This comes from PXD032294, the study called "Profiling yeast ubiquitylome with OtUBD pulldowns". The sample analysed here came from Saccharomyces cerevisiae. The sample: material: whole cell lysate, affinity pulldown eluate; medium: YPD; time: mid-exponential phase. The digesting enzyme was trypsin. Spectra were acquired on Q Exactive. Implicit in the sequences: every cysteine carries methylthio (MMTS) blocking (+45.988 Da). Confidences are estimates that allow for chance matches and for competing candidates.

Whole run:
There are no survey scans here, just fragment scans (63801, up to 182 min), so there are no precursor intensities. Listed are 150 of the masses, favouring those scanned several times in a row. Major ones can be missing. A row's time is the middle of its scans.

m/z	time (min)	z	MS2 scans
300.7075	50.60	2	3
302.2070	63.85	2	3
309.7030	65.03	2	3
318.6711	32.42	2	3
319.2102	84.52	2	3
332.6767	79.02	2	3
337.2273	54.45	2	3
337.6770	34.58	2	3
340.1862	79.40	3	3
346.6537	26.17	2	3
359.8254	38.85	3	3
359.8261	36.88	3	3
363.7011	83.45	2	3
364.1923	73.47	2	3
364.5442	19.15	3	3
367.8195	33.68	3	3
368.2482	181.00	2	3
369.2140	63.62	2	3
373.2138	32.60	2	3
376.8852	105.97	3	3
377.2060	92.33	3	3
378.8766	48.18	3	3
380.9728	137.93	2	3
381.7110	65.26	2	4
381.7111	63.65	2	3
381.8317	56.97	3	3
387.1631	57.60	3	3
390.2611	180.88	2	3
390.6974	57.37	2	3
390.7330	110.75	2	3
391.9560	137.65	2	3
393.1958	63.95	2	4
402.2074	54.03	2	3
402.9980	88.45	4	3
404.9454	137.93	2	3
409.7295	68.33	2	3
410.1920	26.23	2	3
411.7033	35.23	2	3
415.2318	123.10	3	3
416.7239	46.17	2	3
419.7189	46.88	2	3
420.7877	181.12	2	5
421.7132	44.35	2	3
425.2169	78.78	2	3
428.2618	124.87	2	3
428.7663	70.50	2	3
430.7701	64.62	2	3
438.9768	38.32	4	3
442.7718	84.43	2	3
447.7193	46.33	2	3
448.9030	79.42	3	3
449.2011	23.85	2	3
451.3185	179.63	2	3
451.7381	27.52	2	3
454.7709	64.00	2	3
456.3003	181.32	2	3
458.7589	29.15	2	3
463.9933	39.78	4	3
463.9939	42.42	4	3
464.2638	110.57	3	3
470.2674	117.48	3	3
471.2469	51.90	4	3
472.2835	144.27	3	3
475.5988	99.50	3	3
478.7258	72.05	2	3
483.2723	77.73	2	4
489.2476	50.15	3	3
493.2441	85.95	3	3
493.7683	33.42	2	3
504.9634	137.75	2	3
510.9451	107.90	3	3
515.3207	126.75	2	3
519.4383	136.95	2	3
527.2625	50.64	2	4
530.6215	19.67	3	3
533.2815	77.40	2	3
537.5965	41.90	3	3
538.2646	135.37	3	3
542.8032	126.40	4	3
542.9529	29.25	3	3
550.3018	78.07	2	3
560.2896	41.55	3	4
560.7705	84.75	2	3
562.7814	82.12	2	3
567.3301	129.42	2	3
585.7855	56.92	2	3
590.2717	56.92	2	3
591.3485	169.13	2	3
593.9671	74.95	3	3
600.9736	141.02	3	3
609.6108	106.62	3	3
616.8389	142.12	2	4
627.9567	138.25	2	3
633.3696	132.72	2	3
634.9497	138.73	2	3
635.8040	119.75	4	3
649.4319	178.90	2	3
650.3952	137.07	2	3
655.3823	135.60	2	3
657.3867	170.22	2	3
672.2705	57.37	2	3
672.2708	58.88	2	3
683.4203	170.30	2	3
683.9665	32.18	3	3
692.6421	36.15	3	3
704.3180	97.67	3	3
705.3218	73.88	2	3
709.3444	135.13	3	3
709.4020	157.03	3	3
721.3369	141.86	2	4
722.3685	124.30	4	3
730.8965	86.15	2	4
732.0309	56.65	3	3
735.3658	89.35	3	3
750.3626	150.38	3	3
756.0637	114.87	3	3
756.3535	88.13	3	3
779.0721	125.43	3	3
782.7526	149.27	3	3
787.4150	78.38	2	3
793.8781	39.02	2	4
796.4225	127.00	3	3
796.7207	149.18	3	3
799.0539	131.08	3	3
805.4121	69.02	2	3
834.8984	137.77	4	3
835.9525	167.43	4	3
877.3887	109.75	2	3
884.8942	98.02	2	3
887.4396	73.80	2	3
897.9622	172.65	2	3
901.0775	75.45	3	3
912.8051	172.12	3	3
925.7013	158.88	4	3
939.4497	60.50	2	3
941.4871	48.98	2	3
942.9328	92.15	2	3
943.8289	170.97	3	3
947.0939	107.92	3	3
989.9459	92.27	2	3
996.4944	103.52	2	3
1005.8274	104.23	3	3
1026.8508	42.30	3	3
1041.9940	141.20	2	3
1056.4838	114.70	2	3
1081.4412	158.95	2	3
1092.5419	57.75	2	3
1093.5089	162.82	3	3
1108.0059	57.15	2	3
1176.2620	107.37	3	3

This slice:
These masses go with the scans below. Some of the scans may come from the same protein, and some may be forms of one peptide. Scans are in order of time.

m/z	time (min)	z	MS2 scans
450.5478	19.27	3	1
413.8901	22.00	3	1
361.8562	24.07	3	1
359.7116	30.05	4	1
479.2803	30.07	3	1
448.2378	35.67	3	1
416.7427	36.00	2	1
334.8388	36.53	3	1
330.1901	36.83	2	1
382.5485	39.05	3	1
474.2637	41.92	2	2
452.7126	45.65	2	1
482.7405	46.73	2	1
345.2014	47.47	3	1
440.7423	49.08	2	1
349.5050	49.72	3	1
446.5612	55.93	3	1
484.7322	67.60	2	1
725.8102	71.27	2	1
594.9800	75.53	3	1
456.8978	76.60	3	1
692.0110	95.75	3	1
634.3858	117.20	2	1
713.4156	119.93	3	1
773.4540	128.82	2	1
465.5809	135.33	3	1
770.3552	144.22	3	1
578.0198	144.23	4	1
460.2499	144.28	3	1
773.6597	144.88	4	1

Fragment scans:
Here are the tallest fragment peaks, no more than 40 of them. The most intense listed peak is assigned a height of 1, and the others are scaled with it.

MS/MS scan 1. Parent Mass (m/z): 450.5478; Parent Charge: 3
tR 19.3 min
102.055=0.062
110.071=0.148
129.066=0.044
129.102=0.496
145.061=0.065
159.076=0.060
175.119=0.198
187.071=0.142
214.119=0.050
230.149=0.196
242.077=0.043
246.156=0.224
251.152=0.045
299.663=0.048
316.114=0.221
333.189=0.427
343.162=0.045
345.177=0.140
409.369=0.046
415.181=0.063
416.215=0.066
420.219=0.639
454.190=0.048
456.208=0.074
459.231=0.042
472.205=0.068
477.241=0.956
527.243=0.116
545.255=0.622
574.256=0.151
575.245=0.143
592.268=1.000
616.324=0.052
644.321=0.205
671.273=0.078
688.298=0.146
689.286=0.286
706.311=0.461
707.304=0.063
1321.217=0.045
Peaks accounted for:
175.119,y1
246.156,y2
333.189,y3
420.219,y4
477.241,y5
592.268,y6
706.311,y7
230.149,b2
345.177,b3
416.215,b4
545.255,b5
644.321,b6
459.231,y5-H2O
574.256,y6-H2O
575.245,y6-NH3
688.298,y7-H2O
689.286,y7-NH3
527.243,b5-H2O
145.061,internal GS
159.076,internal SA
187.071,internal DA
214.119,internal VN
316.114,internal DAE
343.162,internal EVN
415.181,internal DAEV
102.055,Imm-E
Peptide: TKDAEVNN(+0.98)GSSAR, high, 99%
From: Heat shock protein STI1 (STI1, P15705)

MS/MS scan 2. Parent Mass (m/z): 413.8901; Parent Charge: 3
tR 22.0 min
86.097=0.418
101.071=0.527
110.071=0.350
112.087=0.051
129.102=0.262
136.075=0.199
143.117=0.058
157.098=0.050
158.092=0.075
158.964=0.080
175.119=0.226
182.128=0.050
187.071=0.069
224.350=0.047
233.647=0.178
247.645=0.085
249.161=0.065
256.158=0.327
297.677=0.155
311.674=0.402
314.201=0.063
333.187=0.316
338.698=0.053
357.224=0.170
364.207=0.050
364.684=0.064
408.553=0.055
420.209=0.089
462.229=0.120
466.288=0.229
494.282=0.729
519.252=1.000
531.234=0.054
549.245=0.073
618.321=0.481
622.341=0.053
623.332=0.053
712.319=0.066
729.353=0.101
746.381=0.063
Peaks accounted for:
175.119,y1
333.187,y3
462.229,y4
519.252,y5
618.321,y6
746.381,y7
357.224,b3
494.282,b4
247.645,b4(2+)
622.341,b5
311.674,b5(2+)
158.092,y1-NH3
729.353,y7-NH3
364.684,y7-H2O(2+)
466.288,a4
129.102,internal VG-CO
157.098,internal VG
187.071,internal GE
86.097,Imm-L/I
101.071,Imm-Q
110.071,Imm-H
112.087,Imm-R-NH3
Peptide: RLSHQVGEASR, high, 99%
From: Acetyl-CoA carboxylase (ACC1, Q00955)

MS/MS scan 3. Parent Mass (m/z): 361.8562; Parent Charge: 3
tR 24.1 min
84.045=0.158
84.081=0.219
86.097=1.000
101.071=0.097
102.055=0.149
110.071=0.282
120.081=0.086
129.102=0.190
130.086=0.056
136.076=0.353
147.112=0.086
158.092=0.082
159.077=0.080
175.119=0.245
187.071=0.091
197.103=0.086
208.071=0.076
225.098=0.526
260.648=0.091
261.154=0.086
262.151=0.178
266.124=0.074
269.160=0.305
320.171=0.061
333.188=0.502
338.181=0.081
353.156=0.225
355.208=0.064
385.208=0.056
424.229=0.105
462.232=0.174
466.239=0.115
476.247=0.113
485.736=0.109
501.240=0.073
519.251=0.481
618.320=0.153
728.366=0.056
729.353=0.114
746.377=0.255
Compared with scan 2, this peptide measures about 156.10 Da lighter. Shared peaks include scan 2's y1, y3, y4, y5, y6 and y7. Shifted by that mass: that scan's b4 to 338.181 (b3 here), b5 to 466.239 (b4 here).
Peaks accounted for:
175.119,y1
262.151,y2
333.188,y3
462.232,y4
519.251,y5
618.320,y6
746.377,y7
485.736,y9(2+)
338.181,b3
466.239,b4
158.092,y1-NH3
501.240,y5-H2O
728.366,y7-H2O
729.353,y7-NH3
320.171,b3-H2O
159.077,internal AS
187.071,internal GE
197.103,internal SH-CO
225.098,internal SH
266.124,internal HQ
353.156,internal SHQ
84.045,Imm-E-H2O
86.097,Imm-L/I
101.071,Imm-Q
102.055,Imm-E
110.071,Imm-H
Peptide: LSHQVGEASR, high, 99%
From: Acetyl-CoA carboxylase (ACC1, Q00955)

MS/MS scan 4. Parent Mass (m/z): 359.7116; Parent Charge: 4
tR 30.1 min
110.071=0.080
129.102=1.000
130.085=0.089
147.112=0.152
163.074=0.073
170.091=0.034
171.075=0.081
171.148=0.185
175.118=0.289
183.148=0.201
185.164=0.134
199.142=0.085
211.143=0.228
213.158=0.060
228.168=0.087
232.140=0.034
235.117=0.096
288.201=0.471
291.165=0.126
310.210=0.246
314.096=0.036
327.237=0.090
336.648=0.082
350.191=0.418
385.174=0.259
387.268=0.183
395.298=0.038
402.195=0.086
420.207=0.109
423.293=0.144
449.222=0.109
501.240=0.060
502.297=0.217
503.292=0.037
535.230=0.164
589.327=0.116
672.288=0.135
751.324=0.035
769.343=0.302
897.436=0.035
Peaks accounted for:
147.112,y1
291.165,y3
420.207,y4
535.230,y5
672.288,y6
336.648,y6(2+)
769.343,y7
385.174,y7(2+)
897.436,y8
449.222,y8(2+)
228.168,b2
327.237,b3
129.102,y1-H2O
130.085,y1-NH3
402.195,y4-H2O
751.324,y7-H2O
211.143,b2-NH3
310.210,b3-NH3
423.293,b4-NH3
110.071,Imm-H
Peptide: KVVIVKPHDEGSK, high, 99%
From: Large ribosomal subunit protein eL27A (RPL27A, P0C2H6) (or a close relative)

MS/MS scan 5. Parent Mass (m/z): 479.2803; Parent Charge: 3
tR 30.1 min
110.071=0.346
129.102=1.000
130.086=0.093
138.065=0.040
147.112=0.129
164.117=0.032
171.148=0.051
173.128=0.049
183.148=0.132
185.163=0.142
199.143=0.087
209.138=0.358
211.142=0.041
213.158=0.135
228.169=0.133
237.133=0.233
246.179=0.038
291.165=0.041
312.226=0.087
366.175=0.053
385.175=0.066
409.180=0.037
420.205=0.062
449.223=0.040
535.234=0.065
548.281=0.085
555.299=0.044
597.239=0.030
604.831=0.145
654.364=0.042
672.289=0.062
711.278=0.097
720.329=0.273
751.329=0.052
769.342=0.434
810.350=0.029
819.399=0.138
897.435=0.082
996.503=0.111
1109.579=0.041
Same neutral mass as scan 4, at another charge and at about the same time. Shared peaks include scan 4's y3, y4, y5, y6, y7, y7(2+), y8 and y8(2+).
Peaks accounted for:
147.112,y1
291.165,y3
420.205,y4
535.234,y5
672.289,y6
769.342,y7
385.175,y7(2+)
897.435,y8
449.223,y8(2+)
996.503,y9
1109.579,y10
555.299,y10(2+)
604.831,y11(2+)
654.364,y12(2+)
228.169,b2
129.102,y1-H2O
130.086,y1-NH3
751.329,y7-H2O
211.142,b2-NH3
312.226,internal VVI
110.071,Imm-H
Peptide: KVVIVKPHDEGSK, high, 99%
From: Large ribosomal subunit protein eL27A (RPL27A, P0C2H6) (or a close relative)
Likely also present: HVGDMGNVK/2 at m/z 478.74, with b2 237.133, y2 246.179, b4 409.180, y5 548.281, b6 597.239, b7 711.278, y7 720.329, b8 810.350, y8 819.399

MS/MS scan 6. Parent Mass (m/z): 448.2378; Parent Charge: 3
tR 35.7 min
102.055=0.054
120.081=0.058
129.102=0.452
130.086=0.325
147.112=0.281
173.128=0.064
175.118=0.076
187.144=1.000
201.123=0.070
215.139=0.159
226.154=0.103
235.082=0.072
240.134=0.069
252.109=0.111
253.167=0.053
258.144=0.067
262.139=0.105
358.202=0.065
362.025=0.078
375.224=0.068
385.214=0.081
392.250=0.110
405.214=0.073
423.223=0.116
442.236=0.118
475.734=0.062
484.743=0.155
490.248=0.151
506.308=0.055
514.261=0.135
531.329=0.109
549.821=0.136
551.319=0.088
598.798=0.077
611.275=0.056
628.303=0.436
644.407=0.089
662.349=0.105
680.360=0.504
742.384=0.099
Peaks accounted for:
147.112,y1
262.139,y2
375.224,y3
490.248,y4
358.202,y6(2+)
385.214,b3
514.261,b4
628.303,b5
484.743,b8(2+)
598.798,b10(2+)
129.102,y1-H2O
130.086,y1-NH3
253.167,b2-NH3
611.275,b5-NH3
475.734,b8-H2O(2+)
442.236,precursor-H2O(3+)
102.055,Imm-E
Peptide: LRDENPKDLDK, high, 99%
From: Acetyl-CoA carboxylase (ACC1, Q00955)

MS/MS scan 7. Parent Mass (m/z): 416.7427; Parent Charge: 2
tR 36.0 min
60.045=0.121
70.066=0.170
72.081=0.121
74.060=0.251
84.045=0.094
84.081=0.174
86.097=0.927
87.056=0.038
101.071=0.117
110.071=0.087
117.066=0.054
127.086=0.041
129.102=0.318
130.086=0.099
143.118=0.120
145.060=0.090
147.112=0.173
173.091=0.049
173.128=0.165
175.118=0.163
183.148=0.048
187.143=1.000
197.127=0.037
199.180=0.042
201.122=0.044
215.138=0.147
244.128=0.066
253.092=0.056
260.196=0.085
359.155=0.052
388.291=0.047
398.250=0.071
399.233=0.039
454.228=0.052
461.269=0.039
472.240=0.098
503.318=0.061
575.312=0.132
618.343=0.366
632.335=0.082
Peaks accounted for:
147.112,y1
260.196,y2
388.291,y3
503.318,y4
618.343,y5
215.138,b2
129.102,y1-H2O
130.086,y1-NH3
197.127,b2-H2O
74.060,a1
187.143,a2
244.128,internal DK
359.155,internal DDK
472.240,internal LDDK
84.081,Imm-K-NH3
86.097,Imm-L/I
Peptide: TLDDKLK, high, 99%
From: Acetyl-CoA carboxylase (ACC1, Q00955)

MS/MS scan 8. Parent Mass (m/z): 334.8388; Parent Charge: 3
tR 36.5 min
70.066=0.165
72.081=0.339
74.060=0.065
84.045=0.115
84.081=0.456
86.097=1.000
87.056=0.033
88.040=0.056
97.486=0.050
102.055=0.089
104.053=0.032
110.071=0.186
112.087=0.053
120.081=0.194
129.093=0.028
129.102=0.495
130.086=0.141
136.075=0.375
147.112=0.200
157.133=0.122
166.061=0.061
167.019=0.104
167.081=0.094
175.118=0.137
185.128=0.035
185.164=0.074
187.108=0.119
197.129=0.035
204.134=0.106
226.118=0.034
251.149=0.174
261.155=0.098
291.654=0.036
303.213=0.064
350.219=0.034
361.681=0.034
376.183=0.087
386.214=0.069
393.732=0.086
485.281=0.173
Peaks accounted for:
147.112,y1
74.060,y1(2+)
261.155,y2
376.183,y3
251.149,b2
350.219,b3
129.102,y1-H2O
130.086,y1-NH3
72.081,Imm-V
84.081,Imm-K-NH3
86.097,Imm-L/I
87.056,Imm-N
88.040,Imm-D
110.071,Imm-H
136.075,Imm-Y
Peptide: IHVNYDNK, fairly high, 95%
From: Glutamine--tRNA ligase (GLN4, P13188)

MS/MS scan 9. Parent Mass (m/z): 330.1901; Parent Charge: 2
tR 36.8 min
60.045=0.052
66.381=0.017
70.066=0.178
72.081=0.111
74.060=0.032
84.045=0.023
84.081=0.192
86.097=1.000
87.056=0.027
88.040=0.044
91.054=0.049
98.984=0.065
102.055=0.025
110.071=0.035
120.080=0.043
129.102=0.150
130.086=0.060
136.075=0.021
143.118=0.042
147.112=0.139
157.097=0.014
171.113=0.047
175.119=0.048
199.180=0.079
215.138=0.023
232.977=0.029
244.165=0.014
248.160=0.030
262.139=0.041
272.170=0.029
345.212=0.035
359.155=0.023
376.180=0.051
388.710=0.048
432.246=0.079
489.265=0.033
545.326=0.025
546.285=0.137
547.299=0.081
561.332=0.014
Peaks accounted for:
147.112,y1
489.265,y5
546.285,y6
171.113,b2
129.102,y1-H2O
130.086,y1-NH3
143.118,a2
84.045,Imm-E-H2O
84.081,Imm-K-NH3
86.097,Imm-L/I
102.055,Imm-E
Peptide: IGAAAEK, low, 40%
From: SAGA complex subunit SGF73 (SGF73, P53165), if the peptide is right

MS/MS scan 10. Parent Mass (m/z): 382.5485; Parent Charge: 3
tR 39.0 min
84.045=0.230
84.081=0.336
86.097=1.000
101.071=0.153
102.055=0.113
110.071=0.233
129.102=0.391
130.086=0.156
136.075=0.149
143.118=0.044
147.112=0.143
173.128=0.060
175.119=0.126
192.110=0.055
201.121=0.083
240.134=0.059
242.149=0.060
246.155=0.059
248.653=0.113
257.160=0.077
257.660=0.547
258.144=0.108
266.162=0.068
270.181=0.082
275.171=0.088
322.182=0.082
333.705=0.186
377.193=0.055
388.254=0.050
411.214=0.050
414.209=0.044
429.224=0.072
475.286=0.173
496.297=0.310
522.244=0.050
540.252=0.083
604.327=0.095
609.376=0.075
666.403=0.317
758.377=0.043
Peaks accounted for:
147.112,y1
275.171,y2
388.254,y3
475.286,y4
604.327,y5
266.162,b2
429.224,b3
758.377,b6
129.102,y1-H2O
130.086,y1-NH3
257.160,y2-H2O
258.144,y2-NH3
411.214,b3-H2O
84.045,Imm-E-H2O
84.081,Imm-K-NH3
86.097,Imm-L/I
101.071,Imm-Q
102.055,Imm-E
110.071,Imm-H
136.075,Imm-Y
Peptide: HKYIESLQK, high, 99%
From: Acetyl-CoA carboxylase (ACC1, Q00955)

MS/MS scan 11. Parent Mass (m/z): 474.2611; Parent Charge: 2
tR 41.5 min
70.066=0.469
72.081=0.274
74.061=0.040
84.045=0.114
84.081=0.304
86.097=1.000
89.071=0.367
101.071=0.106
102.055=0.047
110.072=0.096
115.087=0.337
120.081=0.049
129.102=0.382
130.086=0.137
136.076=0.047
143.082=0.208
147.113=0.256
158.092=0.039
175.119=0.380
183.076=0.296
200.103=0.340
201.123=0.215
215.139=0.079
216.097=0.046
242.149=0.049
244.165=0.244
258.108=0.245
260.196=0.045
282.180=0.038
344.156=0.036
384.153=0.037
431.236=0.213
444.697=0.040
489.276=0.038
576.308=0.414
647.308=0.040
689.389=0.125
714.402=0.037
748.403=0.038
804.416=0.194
Peaks accounted for: none made
Peptide: unidentified

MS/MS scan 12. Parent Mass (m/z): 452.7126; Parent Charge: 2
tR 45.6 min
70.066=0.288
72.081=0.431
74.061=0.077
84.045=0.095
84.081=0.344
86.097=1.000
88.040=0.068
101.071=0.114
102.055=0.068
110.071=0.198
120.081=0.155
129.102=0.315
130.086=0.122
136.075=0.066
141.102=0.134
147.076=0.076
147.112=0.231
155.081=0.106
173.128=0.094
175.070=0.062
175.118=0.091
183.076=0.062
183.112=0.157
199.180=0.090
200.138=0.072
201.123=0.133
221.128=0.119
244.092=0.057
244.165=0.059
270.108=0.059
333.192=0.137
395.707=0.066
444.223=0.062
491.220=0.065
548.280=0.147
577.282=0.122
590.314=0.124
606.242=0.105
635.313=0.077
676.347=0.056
Peaks accounted for:
147.112,y1
333.192,y2
548.280,y4
635.313,y5
183.076,b2
270.108,b3
129.102,y1-H2O
130.086,y1-NH3
444.223,y3-NH3
84.045,a1
155.081,a2
84.081,Imm-K-NH3
101.071,Imm-Q
Peptide: (-17.03)-QASSSQWK, high, 99%
From: Acetyl-CoA carboxylase (ACC1, Q00955)

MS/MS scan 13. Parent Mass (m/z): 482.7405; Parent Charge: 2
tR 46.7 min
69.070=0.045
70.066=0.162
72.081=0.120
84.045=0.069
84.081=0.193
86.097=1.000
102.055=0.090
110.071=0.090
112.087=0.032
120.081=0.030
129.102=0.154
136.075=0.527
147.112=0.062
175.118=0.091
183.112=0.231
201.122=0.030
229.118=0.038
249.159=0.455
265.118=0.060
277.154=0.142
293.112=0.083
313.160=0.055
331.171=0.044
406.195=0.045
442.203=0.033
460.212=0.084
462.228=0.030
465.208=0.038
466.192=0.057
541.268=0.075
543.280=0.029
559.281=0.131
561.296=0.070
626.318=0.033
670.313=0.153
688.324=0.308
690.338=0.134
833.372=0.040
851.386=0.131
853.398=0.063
Peaks accounted for:
147.112,y1
462.228,y4
559.281,y5
688.324,y6
277.154,b2
406.195,b3
129.102,y1-H2O
541.268,y5-H2O
670.313,y6-H2O
249.159,a2
70.066,Imm-P
84.045,Imm-E-H2O
84.081,Imm-K-NH3
86.097,Imm-L/I
102.055,Imm-E
136.075,Imm-Y
Peptide: YIEPSNNK, fairly high, 95%
From: Protein PBN1 (PBN1, P25580)

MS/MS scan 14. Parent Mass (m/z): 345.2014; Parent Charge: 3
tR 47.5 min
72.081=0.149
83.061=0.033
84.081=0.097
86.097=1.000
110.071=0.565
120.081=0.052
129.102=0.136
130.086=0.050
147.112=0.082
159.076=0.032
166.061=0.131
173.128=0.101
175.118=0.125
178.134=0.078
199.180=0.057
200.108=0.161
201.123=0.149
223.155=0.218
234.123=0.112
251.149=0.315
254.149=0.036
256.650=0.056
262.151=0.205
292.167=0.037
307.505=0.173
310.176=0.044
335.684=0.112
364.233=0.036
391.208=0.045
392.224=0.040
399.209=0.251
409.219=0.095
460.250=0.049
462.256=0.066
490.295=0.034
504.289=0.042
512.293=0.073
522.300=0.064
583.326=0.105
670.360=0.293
Peaks accounted for:
175.118,y1
262.151,y2
399.209,y3
200.108,y3(2+)
512.293,y4
256.650,y4(2+)
583.326,y5
292.167,y5(2+)
670.360,y6
335.684,y6(2+)
392.224,y7(2+)
307.505,y8(3+)
251.149,b2
364.233,b3
522.300,b5
504.289,b5-H2O
223.155,a2
159.076,internal SA
173.128,internal IS-CO
201.123,internal IS
409.219,internal HISA
86.097,Imm-L/I
110.071,Imm-H
Peptide: LHISALHSR, high, 99%
From: Acetyl-CoA carboxylase (ACC1, Q00955)

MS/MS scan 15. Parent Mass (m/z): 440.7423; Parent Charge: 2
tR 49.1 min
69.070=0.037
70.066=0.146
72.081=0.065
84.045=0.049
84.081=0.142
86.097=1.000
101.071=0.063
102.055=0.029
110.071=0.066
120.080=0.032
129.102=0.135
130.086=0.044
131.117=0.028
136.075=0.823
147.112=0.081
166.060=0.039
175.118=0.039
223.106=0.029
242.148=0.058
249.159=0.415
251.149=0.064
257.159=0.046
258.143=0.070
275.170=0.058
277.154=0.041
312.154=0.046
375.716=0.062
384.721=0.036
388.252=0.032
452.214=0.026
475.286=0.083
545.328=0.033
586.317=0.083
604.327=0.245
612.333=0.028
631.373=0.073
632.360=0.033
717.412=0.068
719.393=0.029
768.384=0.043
Against scan 10, the neutral mass is about 265.15 Da lighter. Shared peaks include scan 10's y1, y2, y3, y4 and y5.
Peaks accounted for:
147.112,y1
275.170,y2
388.252,y3
475.286,y4
604.327,y5
717.412,y6
277.154,b2
129.102,y1-H2O
130.086,y1-NH3
257.159,y2-H2O
258.143,y2-NH3
586.317,y5-H2O
249.159,a2
242.148,internal LQ
84.045,Imm-E-H2O
84.081,Imm-K-NH3
86.097,Imm-L/I
101.071,Imm-Q
102.055,Imm-E
136.075,Imm-Y
Peptide: YIESLQK, high, 99%
From: Acetyl-CoA carboxylase (ACC1, Q00955)

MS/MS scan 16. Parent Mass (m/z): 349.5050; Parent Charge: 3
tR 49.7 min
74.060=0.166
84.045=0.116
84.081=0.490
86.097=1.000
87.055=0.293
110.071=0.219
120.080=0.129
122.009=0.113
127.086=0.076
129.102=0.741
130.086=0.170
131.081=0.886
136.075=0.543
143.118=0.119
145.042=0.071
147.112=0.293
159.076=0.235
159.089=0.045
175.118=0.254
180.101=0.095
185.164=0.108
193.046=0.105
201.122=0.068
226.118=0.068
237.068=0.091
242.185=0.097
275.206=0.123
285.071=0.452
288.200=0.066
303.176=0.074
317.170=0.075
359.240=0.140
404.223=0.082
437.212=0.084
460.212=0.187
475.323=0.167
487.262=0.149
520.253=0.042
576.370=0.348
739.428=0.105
Peaks accounted for:
147.112,y1
74.060,y1(2+)
275.206,y2
475.323,y4
576.370,y5
739.428,y6
159.076,b2
129.102,y1-H2O
130.086,y1-NH3
131.081,a2
201.122,internal SL
242.185,internal LK
84.081,Imm-K-NH3
86.097,Imm-L/I
136.075,Imm-Y
Peptide: SACYTSLKK, high, 99%
From: Heat shock protein STI1 (STI1, P15705)

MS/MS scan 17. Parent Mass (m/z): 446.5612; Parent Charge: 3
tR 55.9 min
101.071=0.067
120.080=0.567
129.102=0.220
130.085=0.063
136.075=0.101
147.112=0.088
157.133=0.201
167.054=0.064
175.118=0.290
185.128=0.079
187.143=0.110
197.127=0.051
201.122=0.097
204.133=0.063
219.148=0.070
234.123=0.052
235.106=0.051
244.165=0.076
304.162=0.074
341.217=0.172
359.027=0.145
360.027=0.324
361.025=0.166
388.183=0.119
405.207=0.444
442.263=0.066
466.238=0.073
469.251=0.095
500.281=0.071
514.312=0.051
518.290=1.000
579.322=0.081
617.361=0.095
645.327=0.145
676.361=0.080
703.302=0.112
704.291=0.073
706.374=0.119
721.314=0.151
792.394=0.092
Peaks accounted for:
175.118,y1
304.162,y2
405.207,y3
518.290,y4
617.361,y5
721.314,b6
388.183,y3-NH3
500.281,y4-H2O
703.302,b6-H2O
704.291,b6-NH3
235.106,a2
120.080,Imm-F
Peptide: FDKENSVLTER, high, 99%
From: Acetyl-CoA carboxylase (ACC1, Q00955)

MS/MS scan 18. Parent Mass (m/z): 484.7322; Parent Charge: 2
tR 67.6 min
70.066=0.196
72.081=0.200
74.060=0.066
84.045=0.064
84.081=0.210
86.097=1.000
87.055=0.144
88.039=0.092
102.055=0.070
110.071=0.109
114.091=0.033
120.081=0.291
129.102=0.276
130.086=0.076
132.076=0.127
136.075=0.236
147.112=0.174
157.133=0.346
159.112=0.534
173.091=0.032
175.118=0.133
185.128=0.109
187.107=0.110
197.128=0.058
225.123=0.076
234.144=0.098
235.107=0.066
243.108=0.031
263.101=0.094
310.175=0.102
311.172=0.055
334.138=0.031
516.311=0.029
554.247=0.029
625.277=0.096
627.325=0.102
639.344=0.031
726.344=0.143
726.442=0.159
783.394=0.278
Peaks accounted for:
147.112,y1
310.175,y2
554.247,y4
625.277,y5
726.344,y6
129.102,y1-H2O
130.086,y1-NH3
225.123,b2-H2O
102.055,a1
74.060,Imm-T
84.045,Imm-E-H2O
84.081,Imm-K-NH3
86.097,Imm-L/I
88.039,Imm-D
136.075,Imm-Y
Peptide: (+42.01)-SLTADEYK, high, 99%
From: Heat shock protein STI1 (STI1, P15705)

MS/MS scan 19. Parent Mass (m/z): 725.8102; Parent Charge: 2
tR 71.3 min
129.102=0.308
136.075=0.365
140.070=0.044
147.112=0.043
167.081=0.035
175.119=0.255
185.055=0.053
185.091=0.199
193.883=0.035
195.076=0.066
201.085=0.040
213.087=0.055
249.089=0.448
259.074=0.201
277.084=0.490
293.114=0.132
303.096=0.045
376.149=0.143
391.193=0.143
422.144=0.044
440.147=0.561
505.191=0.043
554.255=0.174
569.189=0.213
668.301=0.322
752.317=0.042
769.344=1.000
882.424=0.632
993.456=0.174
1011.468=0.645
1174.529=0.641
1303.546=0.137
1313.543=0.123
Peaks accounted for:
175.119,y1
391.193,y3
554.255,y4
668.301,y5
769.344,y6
882.424,y7
1011.468,y8
1174.529,y9
277.084,b2
440.147,b3
569.189,b4
752.317,y6-NH3
993.456,y8-H2O
213.087,b2-CH4SO
259.074,b2-H2O
376.149,b3-CH4SO
505.191,b4-CH4SO
249.089,a2
293.114,internal EY
136.075,Imm-Y
Peptide: M(+15.99)EYEITNYSER, high, 99%
From: Acetyl-CoA carboxylase (ACC1, Q00955)

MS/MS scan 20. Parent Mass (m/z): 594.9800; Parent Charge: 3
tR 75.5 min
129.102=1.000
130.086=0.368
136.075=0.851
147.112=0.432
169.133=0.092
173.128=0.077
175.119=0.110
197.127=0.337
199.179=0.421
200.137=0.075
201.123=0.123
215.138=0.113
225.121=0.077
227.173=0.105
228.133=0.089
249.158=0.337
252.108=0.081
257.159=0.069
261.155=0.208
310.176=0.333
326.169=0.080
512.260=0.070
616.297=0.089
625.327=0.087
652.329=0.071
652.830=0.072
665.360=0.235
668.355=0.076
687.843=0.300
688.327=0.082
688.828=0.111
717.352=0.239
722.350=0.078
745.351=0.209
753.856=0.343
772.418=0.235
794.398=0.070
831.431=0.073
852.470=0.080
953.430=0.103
Peaks accounted for:
147.112,y1
310.176,y2
665.360,y6
794.398,y7
227.173,b2
852.470,b7
652.329,b11(2+)
687.843,b12(2+)
129.102,y1-H2O
130.086,y1-NH3
199.179,a2
200.137,internal IN-CO
228.133,internal IN
252.108,internal NH
512.260,internal INHF
136.075,Imm-Y
652.830,b11(2+)+i
Peptide: LINHFINHEANAVYK, high, 99%
From: Sterol esterase 2 (YEH2, Q07950)

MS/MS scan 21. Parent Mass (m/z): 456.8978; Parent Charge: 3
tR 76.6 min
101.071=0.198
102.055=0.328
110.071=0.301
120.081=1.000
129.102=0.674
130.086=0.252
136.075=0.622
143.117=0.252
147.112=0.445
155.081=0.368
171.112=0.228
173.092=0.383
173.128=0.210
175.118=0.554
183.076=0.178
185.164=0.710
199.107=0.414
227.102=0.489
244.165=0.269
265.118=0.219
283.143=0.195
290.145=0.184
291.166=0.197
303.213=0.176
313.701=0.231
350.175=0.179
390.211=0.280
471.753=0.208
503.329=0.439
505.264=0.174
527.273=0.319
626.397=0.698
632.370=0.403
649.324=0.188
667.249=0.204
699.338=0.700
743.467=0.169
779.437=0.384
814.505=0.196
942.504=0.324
Peaks accounted for:
175.118,y1
303.213,y2
503.329,y4
632.370,y5
779.437,y6
942.504,y7
471.753,y7(2+)
527.273,y8-H2O(2+)
183.076,b2-H2O
102.055,a1
173.092,a2
120.081,Imm-F
136.075,Imm-Y
Peptide: EAPEYFESIKR, high, 99%
From: Glutamine--tRNA ligase (GLN4, P13188)

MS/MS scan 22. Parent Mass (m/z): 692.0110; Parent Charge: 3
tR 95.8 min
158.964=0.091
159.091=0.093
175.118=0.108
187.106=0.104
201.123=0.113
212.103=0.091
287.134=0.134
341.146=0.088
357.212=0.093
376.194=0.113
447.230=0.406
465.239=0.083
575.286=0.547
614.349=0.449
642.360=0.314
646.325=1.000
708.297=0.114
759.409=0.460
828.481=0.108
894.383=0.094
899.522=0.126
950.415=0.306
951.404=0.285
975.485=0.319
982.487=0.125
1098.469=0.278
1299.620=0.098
Peaks accounted for: none made
Peptide: unidentified

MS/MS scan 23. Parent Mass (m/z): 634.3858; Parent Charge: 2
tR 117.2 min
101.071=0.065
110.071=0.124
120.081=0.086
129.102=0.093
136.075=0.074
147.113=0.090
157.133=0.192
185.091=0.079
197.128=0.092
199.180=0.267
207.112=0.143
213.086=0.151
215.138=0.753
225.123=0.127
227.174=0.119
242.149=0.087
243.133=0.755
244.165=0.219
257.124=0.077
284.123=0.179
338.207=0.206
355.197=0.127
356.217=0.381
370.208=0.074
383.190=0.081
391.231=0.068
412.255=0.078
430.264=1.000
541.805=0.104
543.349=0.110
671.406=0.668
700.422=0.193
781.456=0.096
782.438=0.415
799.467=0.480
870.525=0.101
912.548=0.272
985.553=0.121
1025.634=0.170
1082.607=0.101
Peaks accounted for:
147.113,y1
430.264,y4
543.349,y5
671.406,y7
799.467,y8
912.548,y9
1025.634,y10
243.133,b2
356.217,b3
129.102,y1-H2O
412.255,y4-H2O
781.456,y8-H2O
782.438,y8-NH3
391.231,y8-H2O(2+)
225.123,b2-H2O
338.207,b3-H2O
215.138,a2
185.091,internal PS
199.180,internal IL-CO
227.174,internal IL
242.149,internal IQ
257.124,internal QGA
370.208,internal IQGA
101.071,Imm-Q
Peptide: EILIQGALPSVK, high, 99%
From: Acetyl-CoA carboxylase (ACC1, Q00955)

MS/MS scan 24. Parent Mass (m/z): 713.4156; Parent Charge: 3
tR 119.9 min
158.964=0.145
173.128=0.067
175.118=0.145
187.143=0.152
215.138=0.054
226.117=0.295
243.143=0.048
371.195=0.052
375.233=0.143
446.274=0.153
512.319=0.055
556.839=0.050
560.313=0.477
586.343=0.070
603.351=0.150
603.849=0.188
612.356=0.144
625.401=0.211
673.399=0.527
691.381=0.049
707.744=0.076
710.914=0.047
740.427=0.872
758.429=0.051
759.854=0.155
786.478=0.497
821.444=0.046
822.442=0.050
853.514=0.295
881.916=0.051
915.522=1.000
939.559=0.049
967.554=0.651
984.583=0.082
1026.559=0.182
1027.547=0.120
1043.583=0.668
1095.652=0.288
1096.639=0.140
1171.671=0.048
Peaks accounted for:
175.118,y1
375.233,y3
446.274,y4
560.313,y5
673.399,y6
786.478,y7
915.522,y8
1043.583,y9
1171.671,y10
586.343,y10(2+)
512.319,b4
625.401,b5
740.427,b6
853.514,b7
967.554,b8
1095.652,b9
612.356,b10(2+)
1026.559,y9-NH3
603.351,b10-H2O(2+)
603.849,b10-NH3(2+)
939.559,a8
707.744,precursor-NH3(3+)
243.143,internal NK
Peptide: LREILDLNKQELINASIR, high, 99%
From: Acetyl-CoA carboxylase (ACC1, Q00955)

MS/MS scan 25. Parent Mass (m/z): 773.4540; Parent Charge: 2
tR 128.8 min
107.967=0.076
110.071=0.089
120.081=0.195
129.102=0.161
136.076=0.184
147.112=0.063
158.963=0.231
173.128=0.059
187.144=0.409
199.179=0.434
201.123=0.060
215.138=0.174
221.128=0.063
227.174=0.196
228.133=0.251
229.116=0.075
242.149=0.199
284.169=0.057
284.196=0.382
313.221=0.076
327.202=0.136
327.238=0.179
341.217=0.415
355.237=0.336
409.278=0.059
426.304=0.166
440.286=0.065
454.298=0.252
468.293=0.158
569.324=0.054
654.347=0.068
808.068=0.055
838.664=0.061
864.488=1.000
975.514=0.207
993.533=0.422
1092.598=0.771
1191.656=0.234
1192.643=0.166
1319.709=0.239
Peaks accounted for:
147.112,y1
284.169,y2
468.293,y4
654.347,y6
864.488,y8
993.533,y9
1092.598,y10
1191.656,y11
1319.709,y13
227.174,b2
284.196,b3
355.237,b4
454.298,b5
129.102,y1-H2O
975.514,y9-H2O
199.179,a2
327.238,a4
426.304,a5
201.123,internal VE-CO
228.133,internal GAV
229.116,internal VE
242.149,internal LGA
327.202,internal GAVV
341.217,internal LGAV
110.071,Imm-H
Peptide: LLGAVVEPLADIAHK, high, 99%
From: Acetyl-CoA carboxylase (ACC1, Q00955)

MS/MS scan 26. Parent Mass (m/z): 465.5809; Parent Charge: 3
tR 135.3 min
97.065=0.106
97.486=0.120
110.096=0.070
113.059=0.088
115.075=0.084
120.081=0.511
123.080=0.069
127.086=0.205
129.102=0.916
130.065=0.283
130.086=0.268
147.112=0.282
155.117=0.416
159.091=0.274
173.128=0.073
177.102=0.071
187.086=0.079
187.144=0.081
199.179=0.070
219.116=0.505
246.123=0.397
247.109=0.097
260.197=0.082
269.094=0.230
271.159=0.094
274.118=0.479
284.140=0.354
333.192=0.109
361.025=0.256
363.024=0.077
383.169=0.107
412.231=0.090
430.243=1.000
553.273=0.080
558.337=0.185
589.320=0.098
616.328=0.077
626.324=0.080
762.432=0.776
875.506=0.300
Peaks accounted for:
147.112,y1
333.192,y2
430.243,y3
558.337,y4
762.432,y6
875.506,y7
247.109,b2
129.102,y1-H2O
130.086,y1-NH3
412.231,y3-H2O
271.159,y4-NH3(2+)
626.324,b6-CH4SO
219.116,a2
246.123,internal SW-CO
274.118,internal SW
284.140,internal PW
120.081,Imm-F
159.091,Imm-W
Peptide: M(+15.99)VSWLGFKPWK, high, 99%
From: Glutamine--tRNA ligase (GLN4, P13188)

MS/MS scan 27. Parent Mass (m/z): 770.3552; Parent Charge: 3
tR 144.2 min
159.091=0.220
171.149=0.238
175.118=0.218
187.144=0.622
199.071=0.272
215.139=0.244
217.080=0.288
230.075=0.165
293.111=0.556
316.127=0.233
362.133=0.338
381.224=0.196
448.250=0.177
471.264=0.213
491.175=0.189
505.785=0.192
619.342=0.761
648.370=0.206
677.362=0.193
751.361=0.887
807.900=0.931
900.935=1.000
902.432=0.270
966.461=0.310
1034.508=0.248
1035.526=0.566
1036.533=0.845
Peaks accounted for:
175.118,y1
471.264,y4
505.785,y8(2+)
619.342,y10(2+)
751.361,y12(2+)
807.900,y13(2+)
900.935,y14(2+)
217.080,b2
199.071,b2-H2O
362.133,b3-H2O
491.175,b4-H2O
293.111,internal YE
316.127,internal EW
159.091,Imm-W
Peptide: ESYEWLCDQVHVFRPAQR, fairly high, 90%
From: Glutamine--tRNA ligase (GLN4, P13188)

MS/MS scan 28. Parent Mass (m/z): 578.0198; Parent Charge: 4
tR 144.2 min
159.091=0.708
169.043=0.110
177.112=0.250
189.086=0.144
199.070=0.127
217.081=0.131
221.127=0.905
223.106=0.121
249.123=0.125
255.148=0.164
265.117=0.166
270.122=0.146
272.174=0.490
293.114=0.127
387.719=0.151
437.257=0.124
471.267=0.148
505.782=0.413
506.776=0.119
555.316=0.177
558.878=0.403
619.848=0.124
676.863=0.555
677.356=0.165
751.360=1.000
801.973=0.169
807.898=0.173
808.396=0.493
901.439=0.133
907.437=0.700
The same neutral mass as scan 27, in a different charge state and at about the same time. Shared peaks include that scan's b2, y4, y8(2+), y12(2+) and y13(2+).
Peaks accounted for:
471.267,y4
387.719,y6(2+)
437.257,y7(2+)
505.782,y8(2+)
555.316,y9(2+)
676.863,y11(2+)
751.360,y12(2+)
807.898,y13(2+)
217.081,b2
199.070,b2-H2O
189.086,a2
265.117,internal YE-CO
293.114,internal YE
159.091,Imm-W
Peptide: ESYEWLCDQVHVFRPAQR, high, 99%
From: Glutamine--tRNA ligase (GLN4, P13188)

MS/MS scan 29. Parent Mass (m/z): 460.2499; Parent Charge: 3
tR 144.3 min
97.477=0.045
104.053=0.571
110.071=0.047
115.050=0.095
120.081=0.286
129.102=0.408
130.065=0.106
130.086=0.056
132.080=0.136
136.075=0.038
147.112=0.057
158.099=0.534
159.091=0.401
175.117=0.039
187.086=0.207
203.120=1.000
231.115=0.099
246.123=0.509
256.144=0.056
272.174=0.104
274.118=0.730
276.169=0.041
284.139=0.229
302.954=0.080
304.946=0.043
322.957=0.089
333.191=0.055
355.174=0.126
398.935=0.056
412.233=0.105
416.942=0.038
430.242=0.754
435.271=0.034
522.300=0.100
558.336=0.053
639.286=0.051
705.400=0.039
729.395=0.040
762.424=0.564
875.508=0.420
Relative to scan 26, this peptide measures about 15.99 Da lighter. Recurring here: scan 26's y1, y2, y3, y4, y6 and y7. Moved by the same mass: that scan's b2 to 231.115.
Peaks accounted for:
147.112,y1
333.191,y2
430.242,y3
558.336,y4
705.400,y5
762.424,y6
875.508,y7
231.115,b2
129.102,y1-H2O
130.086,y1-NH3
412.233,y3-H2O
203.120,a2
246.123,internal SW-CO
256.144,internal PW-CO
274.118,internal SW
276.169,internal FK
284.139,internal PW
104.053,Imm-M
120.081,Imm-F
159.091,Imm-W
Peptide: MVSWLGFKPWK, high, 99%
From: Glutamine--tRNA ligase (GLN4, P13188)

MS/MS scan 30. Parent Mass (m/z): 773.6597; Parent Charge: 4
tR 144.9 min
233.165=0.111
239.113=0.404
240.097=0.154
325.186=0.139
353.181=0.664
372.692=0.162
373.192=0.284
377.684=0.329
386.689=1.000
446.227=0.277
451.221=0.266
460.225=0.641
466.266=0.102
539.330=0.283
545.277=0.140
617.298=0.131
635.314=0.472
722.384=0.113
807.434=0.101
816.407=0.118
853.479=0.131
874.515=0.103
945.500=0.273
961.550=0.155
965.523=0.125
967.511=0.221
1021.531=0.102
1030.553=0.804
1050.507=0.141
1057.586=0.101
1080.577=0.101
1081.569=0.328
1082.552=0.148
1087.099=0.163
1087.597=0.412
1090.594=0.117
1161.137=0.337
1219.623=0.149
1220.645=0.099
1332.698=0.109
Peaks accounted for:
874.515,y7
961.550,y8
1090.594,y9
1219.623,y10
1332.698,y11
945.500,y16(2+)
1030.553,y18(2+)
1087.099,y19(2+)
239.113,b2
635.314,b6
386.689,b7(2+)
460.225,b8(2+)
545.277,b10(2+)
816.407,b15(2+)
722.384,y12-NH3(2+)
1220.645,y21-NH3(2+)
617.298,b6-H2O
377.684,b7-H2O(2+)
451.221,b8-H2O(2+)
1087.597,y19(2+)+i
Peptide: HTELPGHFIGLNTVDKLEESPLRDFVK, high, 99%
From: Acetyl-CoA carboxylase (ACC1, Q00955)

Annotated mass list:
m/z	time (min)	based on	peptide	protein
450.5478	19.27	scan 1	TKDAEVNN(+0.98)GSSAR	STI1
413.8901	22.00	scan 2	RLSHQVGEASR	ACC1
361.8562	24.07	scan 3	LSHQVGEASR	ACC1
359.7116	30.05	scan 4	KVVIVKPHDEGSK	RPL27A (or a close relative)
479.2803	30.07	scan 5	KVVIVKPHDEGSK	RPL27A (or a close relative)
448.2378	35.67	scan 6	LRDENPKDLDK	ACC1
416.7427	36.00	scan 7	TLDDKLK	ACC1
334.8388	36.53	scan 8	IHVNYDNK	GLN4
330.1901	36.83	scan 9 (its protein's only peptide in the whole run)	IGAAAEK (only a guess)	SGF73, if the peptide is right (rests on one peptide)
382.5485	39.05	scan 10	HKYIESLQK	ACC1
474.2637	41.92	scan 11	unknown	-
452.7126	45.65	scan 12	(-17.03)-QASSSQWK	ACC1
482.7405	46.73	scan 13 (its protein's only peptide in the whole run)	YIEPSNNK	PBN1 (rests on one peptide)
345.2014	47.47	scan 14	LHISALHSR	ACC1
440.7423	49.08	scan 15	YIESLQK	ACC1
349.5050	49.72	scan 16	SACYTSLKK	STI1
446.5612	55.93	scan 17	FDKENSVLTER	ACC1
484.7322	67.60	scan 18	(+42.01)-SLTADEYK	STI1
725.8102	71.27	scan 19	M(+15.99)EYEITNYSER	ACC1
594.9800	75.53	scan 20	LINHFINHEANAVYK	YEH2
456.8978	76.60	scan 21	EAPEYFESIKR	GLN4
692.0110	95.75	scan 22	unknown	-
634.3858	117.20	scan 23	EILIQGALPSVK	ACC1
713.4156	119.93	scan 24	LREILDLNKQELINASIR	ACC1
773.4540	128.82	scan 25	LLGAVVEPLADIAHK	ACC1
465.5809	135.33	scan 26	M(+15.99)VSWLGFKPWK	GLN4
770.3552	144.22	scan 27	ESYEWLCDQVHVFRPAQR	GLN4
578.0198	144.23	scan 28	ESYEWLCDQVHVFRPAQR	GLN4
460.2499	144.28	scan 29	MVSWLGFKPWK	GLN4
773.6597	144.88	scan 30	HTELPGHFIGLNTVDKLEESPLRDFVK	ACC1

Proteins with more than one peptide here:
- Scans 1, 16 and 18: 3 peptides of Heat shock protein STI1 (STI1, P15705). These scans cover residues 2-9, 47-55 and 492-504 of its 589 residues.
- Scans 2, 3, 6, 7, 10, 12, 14, 15, 17, 19, 23, 24, 25 and 30: 14 peptides of Acetyl-CoA carboxylase (ACC1, Q00955). These scans cover residues 14-51, 598-606, 845-853, 899-913, 954-964, 1027-1038, 1242-1259, 1517-1524, 1669-1679, 2138-2148 and 2181-2187 of its 2233 residues.
- Scans 8, 21, 26, 27, 28 and 29: 4 peptides of Glutamine--tRNA ligase (GLN4, P13188). These scans cover residues 298-319, 467-484 and 664-671 of its 809 residues.